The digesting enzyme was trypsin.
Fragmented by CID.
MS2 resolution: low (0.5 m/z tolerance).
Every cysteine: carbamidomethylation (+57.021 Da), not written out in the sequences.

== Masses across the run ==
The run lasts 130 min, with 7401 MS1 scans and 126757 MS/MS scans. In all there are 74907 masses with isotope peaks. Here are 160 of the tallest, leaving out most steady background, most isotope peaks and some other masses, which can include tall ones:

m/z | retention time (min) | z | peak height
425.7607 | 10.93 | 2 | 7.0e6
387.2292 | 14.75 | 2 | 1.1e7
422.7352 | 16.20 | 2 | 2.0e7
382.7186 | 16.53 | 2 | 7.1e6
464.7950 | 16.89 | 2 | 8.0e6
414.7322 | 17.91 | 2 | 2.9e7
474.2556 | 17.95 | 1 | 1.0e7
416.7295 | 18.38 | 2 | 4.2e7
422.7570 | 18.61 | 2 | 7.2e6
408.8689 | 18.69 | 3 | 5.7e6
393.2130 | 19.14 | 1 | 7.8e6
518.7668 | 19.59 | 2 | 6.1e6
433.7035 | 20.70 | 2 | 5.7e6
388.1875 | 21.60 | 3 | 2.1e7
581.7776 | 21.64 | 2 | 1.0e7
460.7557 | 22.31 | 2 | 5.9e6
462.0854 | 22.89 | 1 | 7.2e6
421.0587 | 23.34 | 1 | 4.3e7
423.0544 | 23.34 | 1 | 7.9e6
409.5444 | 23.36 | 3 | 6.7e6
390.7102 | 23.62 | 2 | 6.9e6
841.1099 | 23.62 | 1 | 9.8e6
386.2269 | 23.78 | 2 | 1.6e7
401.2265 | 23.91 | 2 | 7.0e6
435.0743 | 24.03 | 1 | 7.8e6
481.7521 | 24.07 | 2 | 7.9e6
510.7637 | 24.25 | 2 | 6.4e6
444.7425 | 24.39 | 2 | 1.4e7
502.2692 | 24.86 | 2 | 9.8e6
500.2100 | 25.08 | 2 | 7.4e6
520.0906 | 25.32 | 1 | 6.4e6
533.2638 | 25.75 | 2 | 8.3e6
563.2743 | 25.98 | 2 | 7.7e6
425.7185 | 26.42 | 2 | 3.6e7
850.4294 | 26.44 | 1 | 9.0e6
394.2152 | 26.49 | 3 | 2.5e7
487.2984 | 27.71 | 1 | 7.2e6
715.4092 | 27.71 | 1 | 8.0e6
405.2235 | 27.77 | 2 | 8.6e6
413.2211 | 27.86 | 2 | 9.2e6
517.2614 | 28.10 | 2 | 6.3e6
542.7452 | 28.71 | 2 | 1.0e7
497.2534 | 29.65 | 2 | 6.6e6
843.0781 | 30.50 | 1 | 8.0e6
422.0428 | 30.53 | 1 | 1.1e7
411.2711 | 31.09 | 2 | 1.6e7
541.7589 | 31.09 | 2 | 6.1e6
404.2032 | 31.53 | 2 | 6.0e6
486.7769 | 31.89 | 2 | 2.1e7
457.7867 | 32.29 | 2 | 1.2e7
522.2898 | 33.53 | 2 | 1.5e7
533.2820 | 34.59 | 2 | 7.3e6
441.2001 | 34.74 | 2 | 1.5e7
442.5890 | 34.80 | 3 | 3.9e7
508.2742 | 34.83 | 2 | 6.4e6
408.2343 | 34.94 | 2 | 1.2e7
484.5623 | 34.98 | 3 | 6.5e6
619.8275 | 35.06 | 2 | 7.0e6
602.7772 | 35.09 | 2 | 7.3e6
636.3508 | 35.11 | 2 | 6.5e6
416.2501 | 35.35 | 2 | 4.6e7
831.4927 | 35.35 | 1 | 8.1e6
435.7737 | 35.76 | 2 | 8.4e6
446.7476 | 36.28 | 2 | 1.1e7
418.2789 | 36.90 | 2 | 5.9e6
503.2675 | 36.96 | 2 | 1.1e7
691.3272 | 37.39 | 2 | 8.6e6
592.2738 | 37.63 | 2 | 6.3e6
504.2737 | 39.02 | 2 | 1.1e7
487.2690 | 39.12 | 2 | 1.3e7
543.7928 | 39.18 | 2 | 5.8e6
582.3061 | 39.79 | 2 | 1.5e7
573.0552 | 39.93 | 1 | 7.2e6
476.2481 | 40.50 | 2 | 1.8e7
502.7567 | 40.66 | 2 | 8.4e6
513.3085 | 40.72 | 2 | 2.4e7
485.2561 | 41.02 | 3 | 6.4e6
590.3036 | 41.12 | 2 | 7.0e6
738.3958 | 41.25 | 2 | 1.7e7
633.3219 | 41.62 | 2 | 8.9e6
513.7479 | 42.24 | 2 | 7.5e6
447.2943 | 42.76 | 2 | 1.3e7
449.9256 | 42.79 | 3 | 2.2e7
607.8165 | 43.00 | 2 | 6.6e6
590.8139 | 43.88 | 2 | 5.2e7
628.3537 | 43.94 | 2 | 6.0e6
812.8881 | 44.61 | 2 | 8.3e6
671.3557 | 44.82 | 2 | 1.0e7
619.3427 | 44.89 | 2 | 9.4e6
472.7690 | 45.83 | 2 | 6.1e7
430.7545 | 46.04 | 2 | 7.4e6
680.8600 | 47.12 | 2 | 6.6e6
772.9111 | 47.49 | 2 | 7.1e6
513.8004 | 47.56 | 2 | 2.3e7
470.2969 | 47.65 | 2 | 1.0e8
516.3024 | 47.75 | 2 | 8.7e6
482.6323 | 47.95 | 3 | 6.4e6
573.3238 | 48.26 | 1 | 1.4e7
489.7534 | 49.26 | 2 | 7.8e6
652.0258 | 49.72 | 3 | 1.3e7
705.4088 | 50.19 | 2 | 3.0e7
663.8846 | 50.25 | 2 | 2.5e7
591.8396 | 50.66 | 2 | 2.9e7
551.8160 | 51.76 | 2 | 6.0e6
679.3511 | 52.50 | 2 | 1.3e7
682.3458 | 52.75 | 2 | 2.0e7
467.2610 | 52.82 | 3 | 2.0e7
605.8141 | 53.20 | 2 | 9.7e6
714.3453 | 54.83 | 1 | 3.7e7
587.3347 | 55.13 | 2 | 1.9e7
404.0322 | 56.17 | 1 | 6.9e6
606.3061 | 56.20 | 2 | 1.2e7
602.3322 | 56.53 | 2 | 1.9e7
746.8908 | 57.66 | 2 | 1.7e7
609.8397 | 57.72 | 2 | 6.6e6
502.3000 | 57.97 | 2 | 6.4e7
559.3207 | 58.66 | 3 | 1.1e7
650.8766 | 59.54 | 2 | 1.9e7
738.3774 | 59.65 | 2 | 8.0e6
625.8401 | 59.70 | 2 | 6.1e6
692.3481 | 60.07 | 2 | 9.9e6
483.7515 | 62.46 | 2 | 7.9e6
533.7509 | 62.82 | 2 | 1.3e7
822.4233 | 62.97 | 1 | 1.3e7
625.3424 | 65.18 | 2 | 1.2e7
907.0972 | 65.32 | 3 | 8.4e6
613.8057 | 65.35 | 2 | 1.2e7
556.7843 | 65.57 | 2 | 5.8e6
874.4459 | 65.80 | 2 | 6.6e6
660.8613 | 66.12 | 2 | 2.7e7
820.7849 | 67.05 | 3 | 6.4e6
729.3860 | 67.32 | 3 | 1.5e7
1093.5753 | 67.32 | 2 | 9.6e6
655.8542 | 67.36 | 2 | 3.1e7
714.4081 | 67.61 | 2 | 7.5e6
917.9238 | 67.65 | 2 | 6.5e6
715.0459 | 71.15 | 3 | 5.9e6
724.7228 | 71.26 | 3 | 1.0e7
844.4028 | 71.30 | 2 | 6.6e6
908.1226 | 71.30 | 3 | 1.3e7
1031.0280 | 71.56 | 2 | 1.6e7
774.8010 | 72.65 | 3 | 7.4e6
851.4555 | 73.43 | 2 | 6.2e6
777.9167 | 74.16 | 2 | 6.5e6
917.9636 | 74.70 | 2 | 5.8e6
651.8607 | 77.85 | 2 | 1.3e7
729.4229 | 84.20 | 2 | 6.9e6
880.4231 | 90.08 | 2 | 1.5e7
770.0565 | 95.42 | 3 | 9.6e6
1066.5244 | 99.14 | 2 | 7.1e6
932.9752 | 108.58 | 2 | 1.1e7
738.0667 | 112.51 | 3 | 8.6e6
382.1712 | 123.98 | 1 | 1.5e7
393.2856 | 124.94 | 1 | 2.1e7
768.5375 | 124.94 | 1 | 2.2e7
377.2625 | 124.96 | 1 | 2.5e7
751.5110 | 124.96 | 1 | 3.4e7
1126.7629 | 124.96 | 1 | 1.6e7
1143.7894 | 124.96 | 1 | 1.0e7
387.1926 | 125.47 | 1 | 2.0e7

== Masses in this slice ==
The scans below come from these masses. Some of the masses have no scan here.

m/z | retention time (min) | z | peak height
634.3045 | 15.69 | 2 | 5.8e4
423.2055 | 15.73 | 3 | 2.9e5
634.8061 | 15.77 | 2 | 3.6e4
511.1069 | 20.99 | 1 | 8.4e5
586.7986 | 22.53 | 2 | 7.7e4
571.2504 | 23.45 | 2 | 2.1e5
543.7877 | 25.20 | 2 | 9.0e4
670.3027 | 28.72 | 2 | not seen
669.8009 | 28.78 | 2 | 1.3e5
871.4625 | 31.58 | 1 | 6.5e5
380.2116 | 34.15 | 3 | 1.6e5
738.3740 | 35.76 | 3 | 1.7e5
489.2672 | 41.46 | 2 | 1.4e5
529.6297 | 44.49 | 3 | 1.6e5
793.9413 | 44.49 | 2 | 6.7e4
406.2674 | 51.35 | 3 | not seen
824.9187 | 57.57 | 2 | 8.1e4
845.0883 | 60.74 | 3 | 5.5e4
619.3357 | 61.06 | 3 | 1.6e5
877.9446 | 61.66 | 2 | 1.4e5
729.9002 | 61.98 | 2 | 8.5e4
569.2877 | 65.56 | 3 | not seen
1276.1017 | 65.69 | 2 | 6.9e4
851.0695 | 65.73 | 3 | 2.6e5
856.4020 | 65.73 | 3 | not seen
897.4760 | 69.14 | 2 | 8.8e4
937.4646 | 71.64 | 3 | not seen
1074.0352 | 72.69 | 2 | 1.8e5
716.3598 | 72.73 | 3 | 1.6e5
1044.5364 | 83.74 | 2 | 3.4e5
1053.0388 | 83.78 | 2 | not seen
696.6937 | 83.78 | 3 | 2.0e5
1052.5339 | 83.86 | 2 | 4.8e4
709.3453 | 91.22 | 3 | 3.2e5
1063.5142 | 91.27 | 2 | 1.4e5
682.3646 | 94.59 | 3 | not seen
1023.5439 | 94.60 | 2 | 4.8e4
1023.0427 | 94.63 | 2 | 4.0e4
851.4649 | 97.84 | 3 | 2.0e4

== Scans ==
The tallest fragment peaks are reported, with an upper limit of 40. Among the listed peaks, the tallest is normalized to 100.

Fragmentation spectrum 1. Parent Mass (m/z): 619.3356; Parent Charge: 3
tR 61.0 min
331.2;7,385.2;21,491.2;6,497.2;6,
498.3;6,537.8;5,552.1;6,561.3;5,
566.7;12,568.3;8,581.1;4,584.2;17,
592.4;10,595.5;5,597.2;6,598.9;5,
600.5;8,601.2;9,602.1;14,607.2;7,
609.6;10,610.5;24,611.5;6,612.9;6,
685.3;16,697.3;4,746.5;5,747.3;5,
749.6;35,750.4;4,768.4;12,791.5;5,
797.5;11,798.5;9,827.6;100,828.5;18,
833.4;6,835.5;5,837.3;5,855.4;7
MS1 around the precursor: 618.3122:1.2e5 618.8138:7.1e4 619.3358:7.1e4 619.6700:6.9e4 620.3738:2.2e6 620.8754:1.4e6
Assignment: AMGVELDLSDKPVGLGVR
Certainty: 99%
Annotated peaks: y3 331.2; y6 600.5; y13^2+ 685.3; y14^2+ 749.6; y16^2+ 827.6; b6 601.2

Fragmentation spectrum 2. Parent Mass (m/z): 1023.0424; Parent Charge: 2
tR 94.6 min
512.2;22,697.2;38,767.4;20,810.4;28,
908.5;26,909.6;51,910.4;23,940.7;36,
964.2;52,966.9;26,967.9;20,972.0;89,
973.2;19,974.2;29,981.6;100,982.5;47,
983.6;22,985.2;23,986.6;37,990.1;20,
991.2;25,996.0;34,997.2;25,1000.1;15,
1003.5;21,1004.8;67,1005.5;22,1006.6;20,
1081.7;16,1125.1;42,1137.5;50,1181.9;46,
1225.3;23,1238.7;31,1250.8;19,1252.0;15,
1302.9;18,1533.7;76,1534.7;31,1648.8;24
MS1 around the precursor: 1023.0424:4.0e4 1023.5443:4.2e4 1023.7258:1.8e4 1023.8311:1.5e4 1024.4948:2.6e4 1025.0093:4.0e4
Assignment: LIVADPDAILDVLTYEER
Certainty: 90%
Annotated peaks: y5 697.2; y6 810.4; y9 1137.5; y10 1250.8; y13 1533.7; y14 1648.8; y17^2+ 966.9; b5 512.2; b9 908.5; b10-H2O 1003.5; a8 or y13^2+ 767.4; y10 13C 1252.0; y13 13C 1534.7

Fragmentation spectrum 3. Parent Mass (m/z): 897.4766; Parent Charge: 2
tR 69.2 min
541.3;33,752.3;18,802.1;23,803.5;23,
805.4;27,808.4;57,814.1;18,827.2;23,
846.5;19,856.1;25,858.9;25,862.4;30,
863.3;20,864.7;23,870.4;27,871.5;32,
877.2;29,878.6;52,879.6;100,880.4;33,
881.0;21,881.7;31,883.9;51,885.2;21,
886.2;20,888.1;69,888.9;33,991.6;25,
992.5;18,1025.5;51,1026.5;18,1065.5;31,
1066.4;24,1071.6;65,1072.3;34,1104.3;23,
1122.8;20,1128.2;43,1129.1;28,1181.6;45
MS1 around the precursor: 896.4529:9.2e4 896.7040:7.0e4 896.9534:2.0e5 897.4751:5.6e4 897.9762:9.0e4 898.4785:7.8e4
Assignment: ALVNSQGVFTSDMALIK
Certainty: 90%
Annotated peaks: y8 878.6; y9 1025.5; y11 1181.6; y15^2+ 805.4; y16^2+ 862.4; b8-NH3 752.3; precursor-H2O^2+ 888.1; y9 13C 1026.5

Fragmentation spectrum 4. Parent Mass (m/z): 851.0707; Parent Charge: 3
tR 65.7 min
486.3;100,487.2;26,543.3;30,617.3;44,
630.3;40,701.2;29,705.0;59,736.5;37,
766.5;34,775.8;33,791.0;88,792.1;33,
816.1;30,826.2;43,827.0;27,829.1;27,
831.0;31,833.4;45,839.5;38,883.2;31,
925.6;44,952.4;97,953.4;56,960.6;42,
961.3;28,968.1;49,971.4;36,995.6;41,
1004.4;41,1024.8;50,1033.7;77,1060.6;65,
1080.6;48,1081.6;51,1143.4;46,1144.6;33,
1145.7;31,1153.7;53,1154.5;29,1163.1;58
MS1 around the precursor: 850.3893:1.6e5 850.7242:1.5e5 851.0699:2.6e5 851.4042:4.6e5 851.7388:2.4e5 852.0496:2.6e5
Assignment: AGDSTPEELATATQVQGDYMPITR
Certainty: 90%
Annotated peaks: y4 486.3; y5 617.3; y8 952.4; y9 1080.6; y12^2+ 705.0; y14^2+ 791.0; y15^2+ 826.2; y16^2+ 883.2; y19^2+ 1060.6; b10 971.4; b12 1143.4; b15^2+ 736.5; b17^2+ 829.1; b19^2+ 968.1; b20^2+ 1033.7; y4 13C 487.2; y8 13C 953.4; b12 13C 1144.6

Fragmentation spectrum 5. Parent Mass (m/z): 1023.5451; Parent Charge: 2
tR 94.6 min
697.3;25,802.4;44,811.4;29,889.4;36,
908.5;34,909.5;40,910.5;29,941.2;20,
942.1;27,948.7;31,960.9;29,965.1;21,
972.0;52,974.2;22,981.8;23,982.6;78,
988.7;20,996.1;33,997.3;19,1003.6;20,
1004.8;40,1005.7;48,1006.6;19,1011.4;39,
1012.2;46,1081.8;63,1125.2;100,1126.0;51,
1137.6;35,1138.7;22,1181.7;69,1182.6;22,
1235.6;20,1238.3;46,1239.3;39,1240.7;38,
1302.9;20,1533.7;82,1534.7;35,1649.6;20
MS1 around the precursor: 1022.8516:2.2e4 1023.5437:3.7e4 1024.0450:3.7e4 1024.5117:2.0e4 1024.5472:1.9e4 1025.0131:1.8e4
Assignment: LIVADPDAILDVLTYEER selected as M+1
Certainty: 80%
Annotated peaks: y5 697.3; y7 909.5; y9 1137.6; y13 1533.7; b9 908.5; b12 1235.6; b10-H2O 1003.6; y7 13C 910.5; y9 13C 1138.7; y13 13C 1534.7

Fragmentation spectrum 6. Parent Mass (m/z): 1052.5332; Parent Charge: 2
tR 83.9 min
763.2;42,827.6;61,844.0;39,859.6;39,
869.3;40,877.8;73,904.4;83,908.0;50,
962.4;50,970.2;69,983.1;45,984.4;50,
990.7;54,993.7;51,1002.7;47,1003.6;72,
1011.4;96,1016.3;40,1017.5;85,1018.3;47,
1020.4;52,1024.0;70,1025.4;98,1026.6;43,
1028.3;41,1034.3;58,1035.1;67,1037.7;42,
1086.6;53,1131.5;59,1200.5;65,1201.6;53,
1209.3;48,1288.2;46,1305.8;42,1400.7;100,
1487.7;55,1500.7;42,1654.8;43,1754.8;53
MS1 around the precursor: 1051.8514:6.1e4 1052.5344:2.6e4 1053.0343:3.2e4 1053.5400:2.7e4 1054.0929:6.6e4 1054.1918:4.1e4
Assignment: M[+15.9949]LNEIGAVENIPDFIEGVK
Certainty: 90%
Annotated peaks: y8 904.4; y9 1017.5; y10 1131.5; y14 1487.7; b11 1200.5; b15-H2O 1654.8; y9 13C 1018.3; b11 13C 1201.6

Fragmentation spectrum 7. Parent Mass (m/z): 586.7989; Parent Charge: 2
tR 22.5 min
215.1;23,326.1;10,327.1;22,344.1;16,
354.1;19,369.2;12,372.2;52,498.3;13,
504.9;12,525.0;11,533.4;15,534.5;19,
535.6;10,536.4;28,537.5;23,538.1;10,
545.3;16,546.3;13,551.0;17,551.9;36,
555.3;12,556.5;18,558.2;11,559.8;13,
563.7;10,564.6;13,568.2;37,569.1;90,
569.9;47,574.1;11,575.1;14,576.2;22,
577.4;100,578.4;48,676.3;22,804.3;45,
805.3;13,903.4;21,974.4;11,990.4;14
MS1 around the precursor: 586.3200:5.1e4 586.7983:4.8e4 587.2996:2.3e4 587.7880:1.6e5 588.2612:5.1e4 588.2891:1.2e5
Assignment: TPAVQSGEEVR
Certainty: 99%
Annotated peaks: y6 676.3; y7 804.3; y8 903.4; y9 974.4; y10^2+ 536.4; b4 369.2; precursor-H2O^2+ 577.4; y7 13C 805.3

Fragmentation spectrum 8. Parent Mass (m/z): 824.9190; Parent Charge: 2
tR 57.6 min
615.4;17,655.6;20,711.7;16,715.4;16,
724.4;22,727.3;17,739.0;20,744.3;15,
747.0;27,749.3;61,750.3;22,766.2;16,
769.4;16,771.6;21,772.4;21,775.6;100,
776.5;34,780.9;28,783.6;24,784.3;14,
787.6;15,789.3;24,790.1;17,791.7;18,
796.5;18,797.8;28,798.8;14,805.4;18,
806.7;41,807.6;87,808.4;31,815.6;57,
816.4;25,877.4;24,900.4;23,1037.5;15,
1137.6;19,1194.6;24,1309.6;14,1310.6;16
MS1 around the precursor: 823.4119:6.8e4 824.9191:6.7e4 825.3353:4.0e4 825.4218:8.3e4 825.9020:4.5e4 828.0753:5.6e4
Assignment: LLIDGPYGAPAQDYR
Certainty: 90%
Annotated peaks: y6 749.3; y8 877.4; y10 1137.6; y11 1194.6; y12 1309.6; b7 772.4; b9 900.4; precursor-H2O^2+ 815.6; y6 13C 750.3

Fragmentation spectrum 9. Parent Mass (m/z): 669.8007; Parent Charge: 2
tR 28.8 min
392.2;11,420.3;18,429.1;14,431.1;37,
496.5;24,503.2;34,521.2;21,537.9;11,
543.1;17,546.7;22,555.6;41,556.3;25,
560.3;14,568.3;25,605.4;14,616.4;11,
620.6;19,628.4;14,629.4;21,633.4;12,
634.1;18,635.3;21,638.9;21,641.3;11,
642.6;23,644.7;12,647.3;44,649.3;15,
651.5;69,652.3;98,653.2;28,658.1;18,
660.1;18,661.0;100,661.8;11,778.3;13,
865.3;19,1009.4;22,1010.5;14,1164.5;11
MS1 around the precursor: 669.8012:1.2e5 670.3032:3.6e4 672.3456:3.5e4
Assignment: DLTGSSMSEQQR
Certainty: 99%
Annotated peaks: y3 431.1; y4 560.3; y5 647.3; y6 778.3; y7 865.3; y9 1009.4; y10^2+ 555.6; b11 1164.5; b6-H2O or y4-NH3 543.1; precursor-H2O^2+ 661.0; y9 13C 1010.5

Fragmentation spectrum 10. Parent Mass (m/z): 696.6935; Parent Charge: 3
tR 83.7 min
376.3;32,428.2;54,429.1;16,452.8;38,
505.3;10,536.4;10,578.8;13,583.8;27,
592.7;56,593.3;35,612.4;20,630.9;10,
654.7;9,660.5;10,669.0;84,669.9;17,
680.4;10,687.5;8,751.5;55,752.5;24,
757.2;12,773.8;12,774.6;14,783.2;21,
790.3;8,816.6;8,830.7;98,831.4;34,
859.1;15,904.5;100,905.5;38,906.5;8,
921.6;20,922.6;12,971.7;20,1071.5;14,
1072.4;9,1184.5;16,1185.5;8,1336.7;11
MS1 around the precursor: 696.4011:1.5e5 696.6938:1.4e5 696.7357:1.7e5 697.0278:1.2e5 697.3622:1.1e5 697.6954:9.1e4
Assignment: MLNEIGAVENIPDFIEGVK
Certainty: 90%
Annotated peaks: y8 904.5; y8^2+ 452.8; y11^2+ 630.9; y12^2+ 680.4; b10 1071.5; b10^2+ 536.4; b11 1184.5; b11^2+ 592.7; b18^2+ 971.7; y7-NH3 790.3; b11-H2O^2+ 583.8; y8 13C 905.5; b10 13C 1072.4; b11 13C 1185.5

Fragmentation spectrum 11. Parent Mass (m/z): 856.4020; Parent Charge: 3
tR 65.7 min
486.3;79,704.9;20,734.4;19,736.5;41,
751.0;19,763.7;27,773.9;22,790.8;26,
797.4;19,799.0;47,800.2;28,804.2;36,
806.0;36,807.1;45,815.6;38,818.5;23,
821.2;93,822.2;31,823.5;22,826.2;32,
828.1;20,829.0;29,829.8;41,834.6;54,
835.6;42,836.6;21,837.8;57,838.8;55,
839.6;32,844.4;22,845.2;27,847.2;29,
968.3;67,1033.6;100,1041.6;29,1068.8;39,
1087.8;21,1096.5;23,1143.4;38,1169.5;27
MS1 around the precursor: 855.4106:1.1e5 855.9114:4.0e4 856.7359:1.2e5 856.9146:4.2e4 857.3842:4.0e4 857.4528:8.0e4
Compared with scan 4, the neutral mass is about 15.99 Da heavier. Recurring here: that scan's b12, b15^2+, b17^2+ and y4. Shifted by that mass, divided by the ion's charge: that scan's b20^2+ to 1041.6, y8 to 968.3, y9 to 1096.5, y14^2+ to 799.0, y15^2+ to 834.6.
Assignment: AGDSTPEELATATQVQGDYM[+15.9949]PITR
Certainty: 90%
Annotated peaks: y4 486.3; y8 968.3; y9 1096.5; y14^2+ 799.0; y15^2+ 834.6; y19^2+ 1068.8; b12 1143.4; b15^2+ 736.5; b17^2+ 829.0; b20^2+ 1041.6

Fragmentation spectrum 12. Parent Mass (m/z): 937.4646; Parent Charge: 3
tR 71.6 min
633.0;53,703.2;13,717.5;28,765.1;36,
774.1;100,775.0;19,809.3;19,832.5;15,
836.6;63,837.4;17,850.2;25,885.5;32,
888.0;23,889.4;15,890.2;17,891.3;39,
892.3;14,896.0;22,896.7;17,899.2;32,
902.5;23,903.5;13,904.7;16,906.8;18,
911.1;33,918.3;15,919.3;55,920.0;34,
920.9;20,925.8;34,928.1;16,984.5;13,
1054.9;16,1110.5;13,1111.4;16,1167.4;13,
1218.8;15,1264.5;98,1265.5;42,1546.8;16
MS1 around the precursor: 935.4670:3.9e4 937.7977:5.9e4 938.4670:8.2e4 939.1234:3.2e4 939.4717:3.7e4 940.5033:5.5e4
Assignment: EGAPTAVSHGLWLNIPDYDAPTQMVK
Certainty: 90%
Annotated peaks: y6 703.2; y8 889.4; y10 1167.4; y11 1264.5; y11^2+ 633.0; y15^2+ 896.0; b9 850.2; b14^2+ 717.5; b15 1546.8; b20^2+ 1054.9; y7 or b15^2+ 774.1; y11 13C 1265.5

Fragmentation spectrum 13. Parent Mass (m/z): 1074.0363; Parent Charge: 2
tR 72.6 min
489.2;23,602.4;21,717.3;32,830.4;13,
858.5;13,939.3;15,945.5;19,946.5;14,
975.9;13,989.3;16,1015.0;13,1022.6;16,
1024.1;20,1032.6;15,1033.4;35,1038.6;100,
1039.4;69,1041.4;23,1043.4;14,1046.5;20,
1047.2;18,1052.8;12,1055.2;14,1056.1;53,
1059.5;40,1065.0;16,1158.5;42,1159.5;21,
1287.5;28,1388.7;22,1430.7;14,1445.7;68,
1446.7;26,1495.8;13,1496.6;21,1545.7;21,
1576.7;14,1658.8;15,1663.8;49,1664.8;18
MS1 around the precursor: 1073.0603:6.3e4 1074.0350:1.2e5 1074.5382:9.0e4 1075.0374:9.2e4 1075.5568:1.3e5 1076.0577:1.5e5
Assignment: EAAVISMGTEVNDLDLSNIR
Certainty: 99%
Annotated peaks: y4 489.2; y5 602.4; y6 717.3; y7 830.4; y8 945.5; y9 1059.5; y10 1158.5; y11 1287.5; y12 1388.7; y13 1445.7; y14 1576.7; y15 1663.8; b10 989.3; b14 1430.7; b15 1545.7; b16 1658.8; y9-H2O 1041.4; precursor-H2O^2+ 1065.0; y8 13C 946.5; y10 13C 1159.5; y13 13C 1446.7; y15 13C 1664.8

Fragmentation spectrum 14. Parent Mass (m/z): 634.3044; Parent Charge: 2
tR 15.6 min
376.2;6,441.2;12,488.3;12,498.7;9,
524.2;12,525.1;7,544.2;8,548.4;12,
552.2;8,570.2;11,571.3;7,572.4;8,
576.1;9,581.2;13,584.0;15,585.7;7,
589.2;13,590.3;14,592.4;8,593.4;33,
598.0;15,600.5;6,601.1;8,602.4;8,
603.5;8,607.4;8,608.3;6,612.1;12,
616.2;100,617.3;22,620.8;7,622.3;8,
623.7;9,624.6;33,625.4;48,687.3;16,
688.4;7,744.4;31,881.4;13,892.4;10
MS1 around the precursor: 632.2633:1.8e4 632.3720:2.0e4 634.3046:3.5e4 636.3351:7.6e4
Assignment: TAVDHGPVDNSR
Certainty: 99%
Annotated peaks: y3 376.2; y5 590.3; y6 687.3; y7 744.4; y8 881.4; y8^2+ 441.2; y9^2+ 498.7; y10^2+ 548.4; y11^2+ 584.0; b5 524.2; b6 581.2; b9 892.4; precursor-H2O^2+ 625.4; y6 13C 688.4

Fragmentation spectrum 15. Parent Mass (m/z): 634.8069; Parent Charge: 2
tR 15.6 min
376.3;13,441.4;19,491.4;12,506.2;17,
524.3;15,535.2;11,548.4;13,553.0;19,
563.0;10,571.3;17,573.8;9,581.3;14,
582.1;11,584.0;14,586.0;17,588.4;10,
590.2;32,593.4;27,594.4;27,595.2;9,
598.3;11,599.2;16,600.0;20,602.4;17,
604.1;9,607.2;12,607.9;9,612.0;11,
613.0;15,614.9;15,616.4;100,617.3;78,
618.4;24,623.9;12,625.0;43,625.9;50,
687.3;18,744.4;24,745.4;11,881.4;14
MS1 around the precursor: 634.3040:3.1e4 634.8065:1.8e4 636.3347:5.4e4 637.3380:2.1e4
Assignment: TAVDHGPVDNSR selected as M+1
Certainty: 99%
Annotated peaks: y3 376.3; y5 590.2; y6 687.3; y7 744.4; y8 881.4; y8^2+ 441.4; y10^2+ 548.4; y11^2+ 584.0; b5 524.3; b6 581.3; b5-H2O 506.2; precursor-H2O^2+ 625.0; y7 13C 745.4

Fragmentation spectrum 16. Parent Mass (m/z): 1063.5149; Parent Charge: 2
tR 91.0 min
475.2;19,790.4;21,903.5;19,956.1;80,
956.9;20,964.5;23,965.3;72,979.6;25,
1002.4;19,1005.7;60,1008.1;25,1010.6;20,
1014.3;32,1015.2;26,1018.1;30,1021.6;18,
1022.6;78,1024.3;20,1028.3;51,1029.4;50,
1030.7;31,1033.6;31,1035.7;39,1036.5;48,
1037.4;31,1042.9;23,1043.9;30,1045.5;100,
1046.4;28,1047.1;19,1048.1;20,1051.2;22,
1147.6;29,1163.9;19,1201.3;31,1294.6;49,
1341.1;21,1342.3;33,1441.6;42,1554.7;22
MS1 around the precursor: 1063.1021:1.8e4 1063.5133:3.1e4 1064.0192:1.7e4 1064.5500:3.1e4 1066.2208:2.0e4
Assignment: GSAPCVLFFDELDSIATQR
Certainty: 90%
Annotated peaks: y4 475.2; y7 790.4; y8 903.5; y10 1147.6; y11 1294.6; y12 1441.6; y13 1554.7; y16^2+ 956.1; b9 979.6

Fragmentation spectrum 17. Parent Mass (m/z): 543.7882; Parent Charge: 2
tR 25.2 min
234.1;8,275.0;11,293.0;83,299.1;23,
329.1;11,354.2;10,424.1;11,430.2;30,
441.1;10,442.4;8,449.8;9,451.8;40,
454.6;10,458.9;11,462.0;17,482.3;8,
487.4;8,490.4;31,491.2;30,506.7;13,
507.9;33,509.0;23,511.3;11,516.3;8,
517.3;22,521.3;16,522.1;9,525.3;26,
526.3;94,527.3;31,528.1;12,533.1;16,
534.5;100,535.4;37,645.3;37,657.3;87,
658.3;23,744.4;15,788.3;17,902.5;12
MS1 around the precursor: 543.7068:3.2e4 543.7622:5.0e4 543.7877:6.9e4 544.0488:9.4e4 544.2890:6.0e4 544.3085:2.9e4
Assignment: LAGTVGFHER
Certainty: 99%
Annotated peaks: y3 441.1; y5 645.3; y6 744.4; y8 902.5; y8^2+ 451.8; y9^2+ 487.4; y3-NH3 or b5-H2O 424.1; precursor-H2O^2+ 534.5

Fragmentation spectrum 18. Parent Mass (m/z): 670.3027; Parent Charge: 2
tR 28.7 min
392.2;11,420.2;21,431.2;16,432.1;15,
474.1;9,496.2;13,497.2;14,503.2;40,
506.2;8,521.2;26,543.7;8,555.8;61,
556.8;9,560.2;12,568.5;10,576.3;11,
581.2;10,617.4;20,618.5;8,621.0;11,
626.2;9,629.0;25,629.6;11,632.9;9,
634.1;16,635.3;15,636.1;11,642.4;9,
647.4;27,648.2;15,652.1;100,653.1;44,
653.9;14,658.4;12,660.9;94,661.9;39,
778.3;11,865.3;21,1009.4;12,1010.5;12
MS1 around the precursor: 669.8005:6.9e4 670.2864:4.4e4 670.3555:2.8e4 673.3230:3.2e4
Assignment: DLTGSSMSEQQR selected as M+1
Certainty: 99%
Annotated peaks: y3 431.2; y4 560.2; y5 647.4; y6 778.3; y7 865.3; y9 1009.4; y10^2+ 555.8; b5 474.1; precursor-H2O^2+ 660.9

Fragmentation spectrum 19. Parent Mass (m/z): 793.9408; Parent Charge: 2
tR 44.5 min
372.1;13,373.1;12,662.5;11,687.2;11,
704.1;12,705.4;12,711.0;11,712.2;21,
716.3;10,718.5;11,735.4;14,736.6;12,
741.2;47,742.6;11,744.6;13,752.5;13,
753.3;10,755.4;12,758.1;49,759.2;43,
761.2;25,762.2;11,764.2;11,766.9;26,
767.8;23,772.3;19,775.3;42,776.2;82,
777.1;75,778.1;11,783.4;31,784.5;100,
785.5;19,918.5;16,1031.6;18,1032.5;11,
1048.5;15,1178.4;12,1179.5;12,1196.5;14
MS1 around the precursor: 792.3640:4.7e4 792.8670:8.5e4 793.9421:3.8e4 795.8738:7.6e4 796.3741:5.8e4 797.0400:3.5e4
Assignment: KNEAILSDLQTQVK
Certainty: 90%
Annotated peaks: y6 716.3; y8 918.5; y9 1031.6; b3 372.1; b11-NH3 1196.5; precursor-H2O^2+ 784.5; y9 13C 1032.5

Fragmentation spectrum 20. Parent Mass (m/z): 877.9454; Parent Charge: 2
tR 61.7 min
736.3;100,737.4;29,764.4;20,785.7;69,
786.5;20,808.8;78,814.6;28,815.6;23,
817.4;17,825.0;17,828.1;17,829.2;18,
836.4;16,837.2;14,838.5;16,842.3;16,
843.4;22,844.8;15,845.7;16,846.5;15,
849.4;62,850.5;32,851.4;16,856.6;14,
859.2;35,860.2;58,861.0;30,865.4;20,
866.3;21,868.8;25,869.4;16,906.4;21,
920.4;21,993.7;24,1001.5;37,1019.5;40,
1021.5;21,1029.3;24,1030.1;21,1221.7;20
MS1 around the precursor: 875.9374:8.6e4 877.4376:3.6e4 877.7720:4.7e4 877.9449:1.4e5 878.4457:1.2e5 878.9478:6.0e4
Assignment: VYSLAAETALPVDDYK
Certainty: 90%
Annotated peaks: y6 736.3; y7 849.4; y8 920.4; y9 1021.5; b9 906.4; b10 1019.5; b8-H2O 817.4; b10-H2O 1001.5; precursor-H2O^2+ 868.8; y6 13C 737.4; y7 13C 850.5

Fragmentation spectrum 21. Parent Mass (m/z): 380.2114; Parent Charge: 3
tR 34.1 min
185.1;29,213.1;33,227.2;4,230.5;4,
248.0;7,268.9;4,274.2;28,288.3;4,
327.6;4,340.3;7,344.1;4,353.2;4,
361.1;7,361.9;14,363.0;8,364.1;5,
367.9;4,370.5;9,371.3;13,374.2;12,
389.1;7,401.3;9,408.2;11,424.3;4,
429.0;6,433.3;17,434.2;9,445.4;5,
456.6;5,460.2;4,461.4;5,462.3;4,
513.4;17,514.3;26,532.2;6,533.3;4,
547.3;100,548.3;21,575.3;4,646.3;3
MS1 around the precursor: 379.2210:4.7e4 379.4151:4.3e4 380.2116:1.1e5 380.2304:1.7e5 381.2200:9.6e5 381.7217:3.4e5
Assignment: ILHISDADVR
Certainty: 99%
Annotated peaks: y2 274.2; y3 389.1; y4 460.2; y5 575.3; y5^2+ 288.3; y9^2+ 513.4; b2 227.2; b6^2+ 340.3; b8^2+ 433.3; precursor-H2O^3+ 374.2

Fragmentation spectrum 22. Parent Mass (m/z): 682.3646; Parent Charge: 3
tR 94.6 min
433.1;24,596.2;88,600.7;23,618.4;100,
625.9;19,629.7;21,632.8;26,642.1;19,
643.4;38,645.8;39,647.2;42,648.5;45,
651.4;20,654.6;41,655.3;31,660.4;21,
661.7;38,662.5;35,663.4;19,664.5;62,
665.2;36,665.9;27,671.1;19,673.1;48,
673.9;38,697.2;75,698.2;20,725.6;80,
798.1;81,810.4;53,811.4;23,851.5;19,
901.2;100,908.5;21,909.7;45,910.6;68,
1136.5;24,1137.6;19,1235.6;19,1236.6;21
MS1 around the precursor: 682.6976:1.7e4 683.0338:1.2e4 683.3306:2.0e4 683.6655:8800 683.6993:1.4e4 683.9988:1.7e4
The same neutral mass as scan 2, in a different charge state and at about the same time. The peaks in common include that scan's b9, y5 and y6.
Assignment: LIVADPDAILDVLTYEER
Certainty: 90%
Annotated peaks: y3 433.1; y4 596.2; y5 697.2; y6 810.4; y10^2+ 625.9; y11^2+ 661.7; y16^2+ 909.7; b9 908.5; b11 1136.5; b12 1235.6; b12^2+ 618.4; b14^2+ 725.6; y15-H2O^2+ 851.5; b13-H2O^2+ 665.9; b15-H2O^2+ 798.1; y5 13C 698.2; y6 13C 811.4

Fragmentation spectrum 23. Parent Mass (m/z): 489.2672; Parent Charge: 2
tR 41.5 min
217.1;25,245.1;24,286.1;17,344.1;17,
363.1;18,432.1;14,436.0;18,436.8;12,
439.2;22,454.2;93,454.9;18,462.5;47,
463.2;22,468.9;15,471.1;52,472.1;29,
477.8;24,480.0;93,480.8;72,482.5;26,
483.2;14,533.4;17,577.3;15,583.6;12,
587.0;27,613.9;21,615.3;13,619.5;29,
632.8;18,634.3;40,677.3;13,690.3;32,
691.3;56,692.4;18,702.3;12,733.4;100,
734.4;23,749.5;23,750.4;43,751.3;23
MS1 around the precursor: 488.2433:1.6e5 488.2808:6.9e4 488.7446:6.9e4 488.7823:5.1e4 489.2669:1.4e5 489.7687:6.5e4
Assignment: MIVTAVGMR
Certainty: 90%
Alternatives: MLVTAVGMR (5%)
Leucine and isoleucine cannot be told apart here.
Annotated peaks for the leading candidate: y3 363.1; y4 462.5; y5 533.4; y6 634.3; y7 733.4; b2 245.1; b3 344.1; b6 615.3; a2 217.1; precursor-H2O^2+ 480.0; y7 13C 734.4

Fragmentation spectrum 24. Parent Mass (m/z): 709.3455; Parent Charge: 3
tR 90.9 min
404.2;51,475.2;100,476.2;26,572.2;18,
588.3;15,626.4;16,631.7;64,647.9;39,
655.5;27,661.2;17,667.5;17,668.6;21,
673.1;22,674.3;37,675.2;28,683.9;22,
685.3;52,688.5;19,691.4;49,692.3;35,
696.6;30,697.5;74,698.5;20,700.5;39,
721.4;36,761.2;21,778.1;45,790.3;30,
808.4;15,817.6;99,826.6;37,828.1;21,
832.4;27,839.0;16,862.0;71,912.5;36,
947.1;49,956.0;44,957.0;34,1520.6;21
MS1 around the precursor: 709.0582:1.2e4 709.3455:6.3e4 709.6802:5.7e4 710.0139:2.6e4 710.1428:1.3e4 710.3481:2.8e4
The same neutral mass as scan 16, at another charge and at about the same time. Shared peaks include that scan's y4, y7 and y16^2+.
Assignment: GSAPCVLFFDELDSIATQR
Certainty: 99%
Annotated peaks: y3 404.2; y4 475.2; y5 588.3; y7 790.3; y11^2+ 647.9; y12^2+ 721.4; y13^2+ 778.1; y16^2+ 956.0; b6 572.2; b7 685.3; b8 832.4; b12^2+ 668.6; b15^2+ 826.6; b16^2+ 862.0; b17^2+ 912.5; b14-H2O 1520.6; b15-H2O^2+ 817.6; y4 13C 476.2

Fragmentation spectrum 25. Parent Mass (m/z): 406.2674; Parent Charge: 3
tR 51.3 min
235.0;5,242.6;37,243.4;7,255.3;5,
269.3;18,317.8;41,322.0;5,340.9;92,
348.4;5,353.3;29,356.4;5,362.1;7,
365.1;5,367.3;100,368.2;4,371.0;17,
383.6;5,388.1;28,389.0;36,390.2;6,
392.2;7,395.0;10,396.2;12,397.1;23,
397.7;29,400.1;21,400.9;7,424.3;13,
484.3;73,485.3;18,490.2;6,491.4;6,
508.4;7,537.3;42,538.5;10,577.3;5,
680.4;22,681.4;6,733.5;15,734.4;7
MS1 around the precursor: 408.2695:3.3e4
Assignment: RPGLIPVPVLR
Certainty: 90%
Annotated peaks: y4 484.3; y4^2+ 242.6; y6 680.4; y6^2+ 340.9; y7^2+ 397.7; b4 424.3; b5 537.3; b5^2+ 269.3; b6^2+ 317.8; b7 733.5; b7^2+ 367.3; a4 396.2; y4 13C 485.3; b5 13C 538.5; y6 13C 681.4; b7 13C 734.4

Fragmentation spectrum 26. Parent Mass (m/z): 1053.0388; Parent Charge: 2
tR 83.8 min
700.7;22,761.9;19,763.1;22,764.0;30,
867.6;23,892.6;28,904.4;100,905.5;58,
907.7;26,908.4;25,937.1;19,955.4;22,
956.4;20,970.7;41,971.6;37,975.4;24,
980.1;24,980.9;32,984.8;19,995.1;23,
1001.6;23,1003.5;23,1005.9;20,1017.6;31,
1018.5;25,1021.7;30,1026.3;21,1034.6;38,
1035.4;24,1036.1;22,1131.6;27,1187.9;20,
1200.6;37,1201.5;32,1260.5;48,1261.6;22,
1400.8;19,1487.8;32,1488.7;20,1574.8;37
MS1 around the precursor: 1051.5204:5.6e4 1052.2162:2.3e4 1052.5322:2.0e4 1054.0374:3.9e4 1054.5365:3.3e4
Assignment: M[+15.9949]LNEIGAVENIPDFIEGVK selected as M+1
Certainty: 85%
Annotated peaks: y8 904.4; y9 1017.6; y10 1131.6; y11 1260.5; y14 1487.8; b11 1200.6; b9-H2O 955.4; y8 13C 905.5; y9 13C 1018.5; b11 13C 1201.5; y11 13C 1261.6; y14 13C 1488.7

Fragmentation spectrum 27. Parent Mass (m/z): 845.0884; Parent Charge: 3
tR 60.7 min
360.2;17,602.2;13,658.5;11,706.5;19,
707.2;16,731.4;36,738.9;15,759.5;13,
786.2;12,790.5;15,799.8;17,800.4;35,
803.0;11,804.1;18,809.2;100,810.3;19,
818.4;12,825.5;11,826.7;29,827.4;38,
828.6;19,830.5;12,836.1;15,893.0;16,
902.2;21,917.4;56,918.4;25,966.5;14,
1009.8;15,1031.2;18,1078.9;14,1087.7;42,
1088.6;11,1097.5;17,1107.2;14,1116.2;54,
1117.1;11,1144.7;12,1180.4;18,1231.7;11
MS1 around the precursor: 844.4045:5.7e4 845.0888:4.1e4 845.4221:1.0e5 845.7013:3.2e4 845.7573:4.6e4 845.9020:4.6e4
Assignment: LSRPNVDELGYADSVSVEEIGGAR
Certainty: 99%
Annotated peaks: y4 360.2; y6 602.2; y7 731.4; y8 830.5; y9 917.4; b12^2+ 658.5; b14^2+ 759.5; b15^2+ 809.2; b17^2+ 902.2; b18^2+ 966.5; b19^2+ 1031.2; b20^2+ 1087.7; b21^2+ 1116.2; b22^2+ 1144.7; b23^2+ 1180.4; y16-H2O^2+ 803.0; b17-H2O^2+ 893.0; b21-H2O^2+ 1107.2; b15-H2O^2+ or b15-NH3^2+ 800.4; y9 13C 918.4

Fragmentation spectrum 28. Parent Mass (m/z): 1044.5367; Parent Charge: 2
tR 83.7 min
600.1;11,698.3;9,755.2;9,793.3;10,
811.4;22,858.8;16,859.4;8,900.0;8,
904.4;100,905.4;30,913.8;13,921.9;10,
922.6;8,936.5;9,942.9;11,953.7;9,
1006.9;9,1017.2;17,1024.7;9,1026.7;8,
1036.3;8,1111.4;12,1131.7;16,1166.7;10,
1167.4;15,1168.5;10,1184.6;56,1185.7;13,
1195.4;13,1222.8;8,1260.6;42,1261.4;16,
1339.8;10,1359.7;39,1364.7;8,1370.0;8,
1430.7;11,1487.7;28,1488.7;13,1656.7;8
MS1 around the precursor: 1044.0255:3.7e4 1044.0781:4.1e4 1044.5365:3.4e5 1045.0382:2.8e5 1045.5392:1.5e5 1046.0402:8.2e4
Compared with scan 6, the neutral mass is about 15.99 Da lighter. The peaks in common include that scan's y8 and y14. Shifted by that mass: that scan's b11 to 1184.6.
Assignment: MLNEIGAVENIPDFIEGVK
Certainty: 99%
Annotated peaks: y8 904.4; y11 1260.6; y12 1359.7; y13 1430.7; y14 1487.7; y17^2+ 922.6; b11 1184.6; b15 1656.7; b8-NH3 811.4; precursor-NH3^2+ 1036.3; y8 13C 905.4; b11 13C 1185.7; y14 13C 1488.7

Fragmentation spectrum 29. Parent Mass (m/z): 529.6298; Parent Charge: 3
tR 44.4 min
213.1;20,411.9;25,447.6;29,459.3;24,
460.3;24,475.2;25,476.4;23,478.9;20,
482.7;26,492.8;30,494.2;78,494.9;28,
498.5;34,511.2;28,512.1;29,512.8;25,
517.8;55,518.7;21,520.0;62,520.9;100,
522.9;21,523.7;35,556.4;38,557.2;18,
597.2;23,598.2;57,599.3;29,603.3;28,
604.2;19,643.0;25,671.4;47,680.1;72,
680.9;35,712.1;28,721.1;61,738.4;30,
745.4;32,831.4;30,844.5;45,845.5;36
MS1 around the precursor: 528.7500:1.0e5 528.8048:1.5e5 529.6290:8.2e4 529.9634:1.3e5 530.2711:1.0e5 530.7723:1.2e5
Assignment: KNEAILSDLQTQVK
Certainty: 99%
Annotated peaks: y4 475.2; y5 603.3; y7 831.4; b9^2+ 492.8; b12^2+ 671.4; b13^2+ 721.1; b5 or b10^2+ 556.4; precursor-H2O^3+ 523.7

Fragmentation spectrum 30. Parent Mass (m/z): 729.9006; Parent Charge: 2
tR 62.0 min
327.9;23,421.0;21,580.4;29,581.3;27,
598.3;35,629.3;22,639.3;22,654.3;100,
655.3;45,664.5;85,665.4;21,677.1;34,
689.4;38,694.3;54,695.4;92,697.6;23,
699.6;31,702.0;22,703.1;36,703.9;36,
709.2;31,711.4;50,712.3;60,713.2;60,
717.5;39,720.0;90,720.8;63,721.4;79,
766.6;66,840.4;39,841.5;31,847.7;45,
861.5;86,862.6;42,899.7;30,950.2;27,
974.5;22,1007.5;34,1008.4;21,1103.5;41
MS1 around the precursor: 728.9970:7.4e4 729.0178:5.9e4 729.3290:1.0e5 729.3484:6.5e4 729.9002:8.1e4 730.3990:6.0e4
Assignment: ANAVELPQIAFTGK
Certainty: 90%
Annotated peaks: y8 861.5; y9 974.5; y10 1103.5; y13^2+ 694.3; b6 598.3; b7 695.4; b10 1007.5; b6-H2O 580.4; precursor-H2O^2+ 720.8; y8 13C 862.6; b10 13C 1008.4

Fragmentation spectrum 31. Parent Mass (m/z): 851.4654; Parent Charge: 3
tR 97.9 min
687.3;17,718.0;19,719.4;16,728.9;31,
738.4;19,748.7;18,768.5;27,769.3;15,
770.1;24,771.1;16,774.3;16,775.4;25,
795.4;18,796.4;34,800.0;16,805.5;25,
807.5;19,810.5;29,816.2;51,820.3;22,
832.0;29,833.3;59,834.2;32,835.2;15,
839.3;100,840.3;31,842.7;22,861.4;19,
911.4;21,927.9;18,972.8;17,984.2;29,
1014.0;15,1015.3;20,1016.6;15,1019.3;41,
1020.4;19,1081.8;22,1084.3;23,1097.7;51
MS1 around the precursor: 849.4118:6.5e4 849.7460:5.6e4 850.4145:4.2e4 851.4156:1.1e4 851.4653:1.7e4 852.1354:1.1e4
Assignment: AAEQNLAAAAATPGFALALLGLASSPR
Certainty: 90%
Annotated peaks: y7 687.3; y20^2+ 927.9; b10 911.4; b18^2+ 820.3; b24^2+ or y11 1097.7

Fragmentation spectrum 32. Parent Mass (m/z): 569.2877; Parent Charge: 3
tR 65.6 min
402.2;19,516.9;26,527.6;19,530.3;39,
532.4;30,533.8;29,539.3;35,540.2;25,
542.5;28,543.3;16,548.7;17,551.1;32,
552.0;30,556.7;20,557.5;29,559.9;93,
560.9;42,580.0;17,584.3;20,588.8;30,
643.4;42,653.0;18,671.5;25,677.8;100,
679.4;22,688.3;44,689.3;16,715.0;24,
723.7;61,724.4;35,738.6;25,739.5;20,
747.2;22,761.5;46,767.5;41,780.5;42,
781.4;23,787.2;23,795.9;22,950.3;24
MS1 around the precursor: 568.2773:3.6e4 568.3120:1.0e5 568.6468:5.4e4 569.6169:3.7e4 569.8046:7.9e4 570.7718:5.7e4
Assignment: ATDSESTEEILQAALK
Certainty: 90%
Annotated peaks: y4 402.2; y5 530.3; y6 643.4; y14^2+ 767.5; b9 950.3; b10^2+ 532.4; b11^2+ 588.8; b12^2+ 653.0; b13^2+ 688.3; b14^2+ 723.7; b15^2+ 780.5; b11-H2O^2+ 580.0; b13-H2O^2+ 679.4; b14-H2O^2+ 715.0

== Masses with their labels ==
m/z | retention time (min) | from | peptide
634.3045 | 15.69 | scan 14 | TAVDHGPVDNSR
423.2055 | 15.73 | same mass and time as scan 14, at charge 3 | TAVDHGPVDNSR
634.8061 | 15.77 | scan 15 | TAVDHGPVDNSR selected as M+1
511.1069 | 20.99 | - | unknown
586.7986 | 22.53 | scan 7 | TPAVQSGEEVR
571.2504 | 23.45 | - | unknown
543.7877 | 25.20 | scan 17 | LAGTVGFHER
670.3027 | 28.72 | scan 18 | DLTGSSMSEQQR selected as M+1
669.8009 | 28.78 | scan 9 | DLTGSSMSEQQR
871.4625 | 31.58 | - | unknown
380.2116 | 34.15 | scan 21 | ILHISDADVR
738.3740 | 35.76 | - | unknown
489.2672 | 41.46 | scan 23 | MIVTAVGMR
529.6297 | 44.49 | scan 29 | KNEAILSDLQTQVK
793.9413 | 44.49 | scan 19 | KNEAILSDLQTQVK
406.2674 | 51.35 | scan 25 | RPGLIPVPVLR
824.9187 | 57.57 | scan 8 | LLIDGPYGAPAQDYR
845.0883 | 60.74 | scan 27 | LSRPNVDELGYADSVSVEEIGGAR
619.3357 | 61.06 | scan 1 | AMGVELDLSDKPVGLGVR
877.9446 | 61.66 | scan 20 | VYSLAAETALPVDDYK
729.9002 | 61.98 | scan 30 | ANAVELPQIAFTGK
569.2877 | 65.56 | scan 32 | ATDSESTEEILQAALK
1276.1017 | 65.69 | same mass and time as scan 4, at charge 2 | AGDSTPEELATATQVQGDYMPITR
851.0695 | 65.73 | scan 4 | AGDSTPEELATATQVQGDYMPITR
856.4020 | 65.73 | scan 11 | AGDSTPEELATATQVQGDYM[+15.9949]PITR
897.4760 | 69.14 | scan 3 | ALVNSQGVFTSDMALIK
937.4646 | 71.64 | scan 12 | EGAPTAVSHGLWLNIPDYDAPTQMVK
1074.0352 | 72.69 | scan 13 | EAAVISMGTEVNDLDLSNIR
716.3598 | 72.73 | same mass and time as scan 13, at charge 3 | EAAVISMGTEVNDLDLSNIR
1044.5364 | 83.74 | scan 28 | MLNEIGAVENIPDFIEGVK
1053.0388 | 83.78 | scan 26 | M[+15.9949]LNEIGAVENIPDFIEGVK selected as M+1
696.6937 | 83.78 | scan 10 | MLNEIGAVENIPDFIEGVK
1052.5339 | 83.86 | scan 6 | M[+15.9949]LNEIGAVENIPDFIEGVK
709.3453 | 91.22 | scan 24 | GSAPCVLFFDELDSIATQR
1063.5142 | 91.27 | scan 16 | GSAPCVLFFDELDSIATQR
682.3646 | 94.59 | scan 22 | LIVADPDAILDVLTYEER
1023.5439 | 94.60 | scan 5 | LIVADPDAILDVLTYEER selected as M+1 (uncertain)
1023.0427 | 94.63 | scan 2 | LIVADPDAILDVLTYEER
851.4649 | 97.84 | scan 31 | AAEQNLAAAAATPGFALALLGLASSPR